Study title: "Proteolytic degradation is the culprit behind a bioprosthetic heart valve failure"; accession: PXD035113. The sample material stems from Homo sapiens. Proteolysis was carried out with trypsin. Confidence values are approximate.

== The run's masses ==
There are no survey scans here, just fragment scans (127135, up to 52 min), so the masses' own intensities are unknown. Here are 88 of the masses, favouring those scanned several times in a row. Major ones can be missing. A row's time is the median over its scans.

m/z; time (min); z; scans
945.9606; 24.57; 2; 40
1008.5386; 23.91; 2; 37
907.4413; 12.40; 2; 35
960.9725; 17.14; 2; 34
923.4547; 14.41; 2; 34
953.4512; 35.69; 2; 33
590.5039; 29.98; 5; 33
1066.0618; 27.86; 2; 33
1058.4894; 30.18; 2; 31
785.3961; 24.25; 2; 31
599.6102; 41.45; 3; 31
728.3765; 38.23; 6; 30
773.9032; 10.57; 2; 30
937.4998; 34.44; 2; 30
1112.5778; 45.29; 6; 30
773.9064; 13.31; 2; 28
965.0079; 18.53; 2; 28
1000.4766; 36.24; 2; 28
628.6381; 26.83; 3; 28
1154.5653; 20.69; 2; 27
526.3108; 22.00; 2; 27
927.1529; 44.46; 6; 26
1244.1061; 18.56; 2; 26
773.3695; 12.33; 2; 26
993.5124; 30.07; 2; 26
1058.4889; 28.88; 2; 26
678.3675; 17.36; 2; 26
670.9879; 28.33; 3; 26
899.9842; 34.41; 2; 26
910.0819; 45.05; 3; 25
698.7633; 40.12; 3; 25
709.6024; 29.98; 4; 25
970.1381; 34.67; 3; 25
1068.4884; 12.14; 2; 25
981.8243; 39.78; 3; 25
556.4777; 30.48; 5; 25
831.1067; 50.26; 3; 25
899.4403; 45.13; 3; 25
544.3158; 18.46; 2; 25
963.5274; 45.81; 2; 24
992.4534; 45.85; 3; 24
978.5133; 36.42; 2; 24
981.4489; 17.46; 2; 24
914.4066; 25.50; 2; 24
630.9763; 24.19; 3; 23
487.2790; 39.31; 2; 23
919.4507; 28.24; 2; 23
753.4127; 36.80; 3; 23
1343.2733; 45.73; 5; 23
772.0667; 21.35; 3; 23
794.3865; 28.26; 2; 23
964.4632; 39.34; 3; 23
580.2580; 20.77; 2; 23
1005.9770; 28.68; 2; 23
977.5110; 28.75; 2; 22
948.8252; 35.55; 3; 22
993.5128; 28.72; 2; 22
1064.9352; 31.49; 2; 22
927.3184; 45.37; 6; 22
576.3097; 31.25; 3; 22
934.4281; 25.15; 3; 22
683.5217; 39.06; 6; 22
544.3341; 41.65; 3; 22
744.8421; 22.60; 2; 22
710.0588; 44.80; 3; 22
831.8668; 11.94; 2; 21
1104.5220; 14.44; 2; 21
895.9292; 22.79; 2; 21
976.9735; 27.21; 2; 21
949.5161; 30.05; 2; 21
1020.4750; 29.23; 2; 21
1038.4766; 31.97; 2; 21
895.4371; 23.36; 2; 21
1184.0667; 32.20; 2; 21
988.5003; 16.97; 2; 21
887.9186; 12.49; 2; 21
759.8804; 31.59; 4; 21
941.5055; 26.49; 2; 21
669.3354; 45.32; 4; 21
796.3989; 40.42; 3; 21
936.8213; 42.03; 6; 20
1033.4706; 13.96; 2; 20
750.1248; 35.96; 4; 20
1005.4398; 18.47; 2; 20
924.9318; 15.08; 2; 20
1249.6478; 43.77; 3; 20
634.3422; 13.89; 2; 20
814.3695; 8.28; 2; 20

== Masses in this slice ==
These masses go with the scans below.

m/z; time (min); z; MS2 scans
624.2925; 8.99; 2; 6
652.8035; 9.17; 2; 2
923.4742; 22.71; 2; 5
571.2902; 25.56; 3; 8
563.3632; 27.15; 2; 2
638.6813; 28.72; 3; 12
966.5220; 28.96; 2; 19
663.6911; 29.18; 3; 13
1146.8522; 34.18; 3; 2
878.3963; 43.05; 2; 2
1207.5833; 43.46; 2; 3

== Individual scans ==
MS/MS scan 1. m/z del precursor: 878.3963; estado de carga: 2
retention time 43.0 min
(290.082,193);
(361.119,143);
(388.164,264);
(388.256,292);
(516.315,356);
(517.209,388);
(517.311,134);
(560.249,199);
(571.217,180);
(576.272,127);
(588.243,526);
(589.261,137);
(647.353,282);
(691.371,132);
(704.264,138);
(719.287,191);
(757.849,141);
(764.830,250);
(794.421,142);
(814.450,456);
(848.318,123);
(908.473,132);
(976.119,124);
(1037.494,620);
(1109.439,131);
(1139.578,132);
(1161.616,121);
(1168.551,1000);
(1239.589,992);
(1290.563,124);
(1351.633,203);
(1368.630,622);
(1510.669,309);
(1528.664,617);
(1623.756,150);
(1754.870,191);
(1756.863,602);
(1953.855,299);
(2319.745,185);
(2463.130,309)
Labelled peaks: 290.08 internal C[+57.0215]E, 361.12 internal C[+57.0215]EA, 388.16 b3, 388.26 y3, 516.32 y4, 517.21 b4, 560.25 a5, 571.22 b5-NH3, 576.27 y9-NH3 2+, 588.24 b5, 647.35 y5, 719.29 b6, 764.83 y12 2+, 794.42 y6, 848.32 b7, 908.47 y7, 1109.44 b9, 1168.55 y9, 1239.59 y10, 1368.63 y11, 1510.67 y12-H2O, 1528.66 y12
What it could be:
  NLC[+57.0215]EAMENFMQQLK: 99%

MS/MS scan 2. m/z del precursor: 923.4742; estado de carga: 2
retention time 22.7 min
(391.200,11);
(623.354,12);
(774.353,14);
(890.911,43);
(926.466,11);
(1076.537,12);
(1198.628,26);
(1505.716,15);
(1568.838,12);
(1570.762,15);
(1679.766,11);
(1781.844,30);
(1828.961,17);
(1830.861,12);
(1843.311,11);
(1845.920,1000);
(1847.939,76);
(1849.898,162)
Labelled peaks: 391.20 b3, 623.35 y6, 1198.63 y10, 1505.72 b12, 1568.84 y13
What it could be:
  NYLAWYQQK[+27.9949]PGQPPK: 30%

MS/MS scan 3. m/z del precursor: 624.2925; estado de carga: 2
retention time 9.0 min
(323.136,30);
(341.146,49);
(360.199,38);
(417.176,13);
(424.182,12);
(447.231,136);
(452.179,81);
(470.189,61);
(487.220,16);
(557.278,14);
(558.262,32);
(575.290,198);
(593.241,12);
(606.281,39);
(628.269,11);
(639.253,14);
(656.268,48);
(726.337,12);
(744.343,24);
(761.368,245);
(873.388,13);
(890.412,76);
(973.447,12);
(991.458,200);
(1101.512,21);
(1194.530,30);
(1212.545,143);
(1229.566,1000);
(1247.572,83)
Labelled peaks: 341.15 b3-NH3, 360.20 y3, 417.18 internal TEW, 447.23 y4, 470.19 b4-NH3, 487.22 b4, 557.28 y5-H2O, 558.26 y5-NH3, 575.29 y5, 656.27 b5-NH3, 744.34 y6-NH3, 761.37 y6, 873.39 y7-NH3, 890.41 y7, 973.45 y8-H2O, 991.46 y8, 1101.51 y9-H2O, 1247.57 precursor
What it could be:
  QQTEWQSGQR: 99%

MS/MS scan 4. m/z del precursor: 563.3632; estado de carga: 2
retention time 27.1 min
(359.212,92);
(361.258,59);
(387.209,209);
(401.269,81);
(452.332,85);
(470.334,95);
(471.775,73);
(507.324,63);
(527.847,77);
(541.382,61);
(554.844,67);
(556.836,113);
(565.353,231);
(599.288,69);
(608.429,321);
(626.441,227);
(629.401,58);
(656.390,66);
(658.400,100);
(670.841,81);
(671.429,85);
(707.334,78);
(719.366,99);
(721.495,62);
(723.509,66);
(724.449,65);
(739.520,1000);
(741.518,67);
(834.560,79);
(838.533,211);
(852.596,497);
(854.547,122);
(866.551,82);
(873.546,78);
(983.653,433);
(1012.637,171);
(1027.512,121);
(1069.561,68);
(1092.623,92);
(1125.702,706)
Labelled peaks: 359.21 a4, 387.21 b4, 470.33 y4, 527.85 y9 2+, 554.84 precursor-NH3 2+, 626.44 y5, 656.39 b6, 739.52 y6, 852.60 y7, 983.65 y8
What it could be:
  AAMLIRPLKL: 99%

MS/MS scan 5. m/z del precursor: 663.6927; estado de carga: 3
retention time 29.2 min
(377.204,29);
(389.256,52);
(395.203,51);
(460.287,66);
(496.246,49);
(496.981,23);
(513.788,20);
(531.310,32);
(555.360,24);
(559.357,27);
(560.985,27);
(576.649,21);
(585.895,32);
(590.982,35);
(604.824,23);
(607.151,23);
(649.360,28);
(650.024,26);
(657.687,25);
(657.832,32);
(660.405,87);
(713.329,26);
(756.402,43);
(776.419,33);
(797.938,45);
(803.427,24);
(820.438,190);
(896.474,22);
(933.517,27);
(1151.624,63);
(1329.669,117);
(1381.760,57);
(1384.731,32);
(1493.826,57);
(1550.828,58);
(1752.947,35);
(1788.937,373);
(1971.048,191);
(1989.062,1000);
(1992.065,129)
Labelled peaks: 389.26 y3, 395.20 b3, 460.29 y4, 496.25 b4, 531.31 y9 2+, 559.36 y5, 657.69 precursor-H2O 3+, 660.41 y6, 756.40 b6, 797.94 y14 2+, 820.44 y7, 933.52 y8, 1151.62 b10-H2O, 1329.67 b11, 1493.83 y13, 1989.06 precursor
What it could be:
  [+57.0215]-SLHTLFGDKLC[+57.0215]TVATLR: 60%
  SLH[+57.0215]TLFGDKLC[+57.0215]TVATLR: 30%

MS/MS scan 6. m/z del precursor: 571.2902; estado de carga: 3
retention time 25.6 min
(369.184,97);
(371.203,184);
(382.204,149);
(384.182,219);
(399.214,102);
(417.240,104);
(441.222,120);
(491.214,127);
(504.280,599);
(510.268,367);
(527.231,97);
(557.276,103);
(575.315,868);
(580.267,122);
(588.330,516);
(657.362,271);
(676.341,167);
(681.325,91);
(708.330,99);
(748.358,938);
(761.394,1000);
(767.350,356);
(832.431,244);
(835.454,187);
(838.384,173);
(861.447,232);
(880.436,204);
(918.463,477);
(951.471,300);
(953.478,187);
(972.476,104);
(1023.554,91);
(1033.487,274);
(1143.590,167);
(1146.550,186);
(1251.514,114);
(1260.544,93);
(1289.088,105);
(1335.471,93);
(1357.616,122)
Labelled peaks: 384.18 b7 2+, 504.28 y5, 510.27 b5, 575.32 y6, 761.39 y7, 767.35 b7, 832.43 y8, 880.44 b8, 951.47 b9
What it could be:
  TTHGLPC[+57.0215]LAWASAQAK: 90%

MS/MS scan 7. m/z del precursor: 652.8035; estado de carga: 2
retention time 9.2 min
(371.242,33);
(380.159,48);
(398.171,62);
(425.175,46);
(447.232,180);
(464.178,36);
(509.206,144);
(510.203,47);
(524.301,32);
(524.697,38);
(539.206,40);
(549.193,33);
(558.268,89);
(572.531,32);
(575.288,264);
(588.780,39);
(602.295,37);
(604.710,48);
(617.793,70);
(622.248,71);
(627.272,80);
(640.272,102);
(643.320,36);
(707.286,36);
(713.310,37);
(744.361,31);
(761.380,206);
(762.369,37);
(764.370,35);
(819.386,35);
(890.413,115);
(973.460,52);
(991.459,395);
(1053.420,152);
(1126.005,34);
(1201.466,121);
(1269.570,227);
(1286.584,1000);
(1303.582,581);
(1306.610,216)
Compared with scan 3, the neutral mass is about 57.02 Da heavier. Shared peaks include scan 3's y4, y5, y6, y7 and y8.
Labelled peaks: 398.17 b3-NH3, 447.23 y4, 558.27 y5-NH3, 575.29 y5, 761.38 y6, 890.41 y7, 973.46 y8-H2O, 991.46 y8
What it could be:
  [+57.0215]-QQTEWQSGQR: 65%

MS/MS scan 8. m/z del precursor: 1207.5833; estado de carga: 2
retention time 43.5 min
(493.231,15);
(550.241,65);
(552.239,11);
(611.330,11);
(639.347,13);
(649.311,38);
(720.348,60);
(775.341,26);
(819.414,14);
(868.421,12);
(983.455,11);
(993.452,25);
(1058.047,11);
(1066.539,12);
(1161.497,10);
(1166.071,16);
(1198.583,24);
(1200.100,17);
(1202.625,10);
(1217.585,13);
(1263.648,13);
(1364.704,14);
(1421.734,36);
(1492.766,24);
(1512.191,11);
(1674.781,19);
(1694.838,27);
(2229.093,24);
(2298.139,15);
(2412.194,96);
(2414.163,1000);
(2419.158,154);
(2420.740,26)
Labelled peaks: 550.24 y5, 649.31 y6, 720.35 y7, 775.34 b7, 819.41 y8, 993.45 b9, 1198.58 precursor-H2O 2+, 1263.65 y11, 1364.70 y12, 1421.73 y13, 1492.77 y14, 1694.84 b15, 2229.09 y20, 2414.16 precursor
What it could be:
  ANFDAQQFAGTW[+31.9898]LLVAVGSAC[+57.0215]R: 40%

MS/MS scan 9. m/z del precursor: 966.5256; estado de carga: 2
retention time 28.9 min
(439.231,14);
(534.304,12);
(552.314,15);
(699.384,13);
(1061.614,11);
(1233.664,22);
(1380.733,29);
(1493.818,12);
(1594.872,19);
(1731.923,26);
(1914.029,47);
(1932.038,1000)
Labelled peaks: 439.23 b4, 534.30 b5-H2O, 552.31 b5, 699.38 b6, 1061.61 y9, 1233.66 y11, 1380.73 y12, 1493.82 y13, 1594.87 y14, 1731.92 y15, 1932.04 precursor
What it could be:
  SLHTLFGDKLC[+57.0215]TVATLR: 90%

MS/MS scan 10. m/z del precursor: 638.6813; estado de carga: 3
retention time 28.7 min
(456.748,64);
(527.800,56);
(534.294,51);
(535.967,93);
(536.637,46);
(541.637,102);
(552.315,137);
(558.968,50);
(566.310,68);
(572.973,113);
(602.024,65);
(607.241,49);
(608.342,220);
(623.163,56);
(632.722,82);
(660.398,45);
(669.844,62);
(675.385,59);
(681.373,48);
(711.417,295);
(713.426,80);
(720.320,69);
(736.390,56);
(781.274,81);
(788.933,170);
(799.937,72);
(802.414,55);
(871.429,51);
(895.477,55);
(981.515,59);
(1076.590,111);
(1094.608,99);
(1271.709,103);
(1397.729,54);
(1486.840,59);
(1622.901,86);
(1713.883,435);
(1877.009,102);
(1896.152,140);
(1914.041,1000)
Labelled peaks: 534.29 b5-H2O, 552.32 b5, 660.40 y6, 681.37 b6-H2O, 788.93 y14 2+, 802.41 y7-H2O, 981.52 b9, 1076.59 b10-H2O, 1094.61 b10, 1713.88 y15
What it could be:
  SLHTLFGD[-18.0106]KLC[+57.0215]TVATLR: 10%
  SLHTLFGDKLC[+57.0215]TVAT[-18.0106]LR: 10%
  SLHTLFGDKLC[+57.0215]T[-18.0106]VATLR: 10%

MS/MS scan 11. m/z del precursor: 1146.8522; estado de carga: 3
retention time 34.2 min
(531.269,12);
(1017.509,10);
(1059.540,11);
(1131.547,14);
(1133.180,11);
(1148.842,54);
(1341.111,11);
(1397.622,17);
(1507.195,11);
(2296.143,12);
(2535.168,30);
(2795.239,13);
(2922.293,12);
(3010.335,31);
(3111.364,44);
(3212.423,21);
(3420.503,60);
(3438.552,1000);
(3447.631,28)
Labelled peaks: 1017.51 y19 2+, 1059.54 y9, 1397.62 y26 2+, 2535.17 y23, 3010.34 y28, 3111.36 y29, 3438.55 precursor
What it could be:
  EVVTSEDGSDC[+57.0215]PEAM[+15.9949]DLGTLSGIGTLDGFR[+0.9840]HR: 30%

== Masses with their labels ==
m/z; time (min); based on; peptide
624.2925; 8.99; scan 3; QQTEWQSGQR
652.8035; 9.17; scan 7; [+57.0215]-QQTEWQSGQR (uncertain)
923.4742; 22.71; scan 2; NYLAWYQQK[+27.9949]PGQPPK (only a guess)
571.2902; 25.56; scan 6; TTHGLPC[+57.0215]LAWASAQAK
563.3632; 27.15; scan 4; AAMLIRPLKL
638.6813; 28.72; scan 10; SLHTLFGD[-18.0106]KLC[+57.0215]TVATLR (only a guess)
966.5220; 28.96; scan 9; SLHTLFGDKLC[+57.0215]TVATLR
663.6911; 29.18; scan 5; [+57.0215]-SLHTLFGDKLC[+57.0215]TVATLR (site uncertain)
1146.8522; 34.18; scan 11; EVVTSEDGSDC[+57.0215]PEAM[+15.9949]DLGTLSGIGTLDGFR[+0.9840]HR (only a guess)
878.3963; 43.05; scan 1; NLC[+57.0215]EAMENFMQQLK
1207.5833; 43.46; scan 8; ANFDAQQFAGTW[+31.9898]LLVAVGSAC[+57.0215]R (only a guess)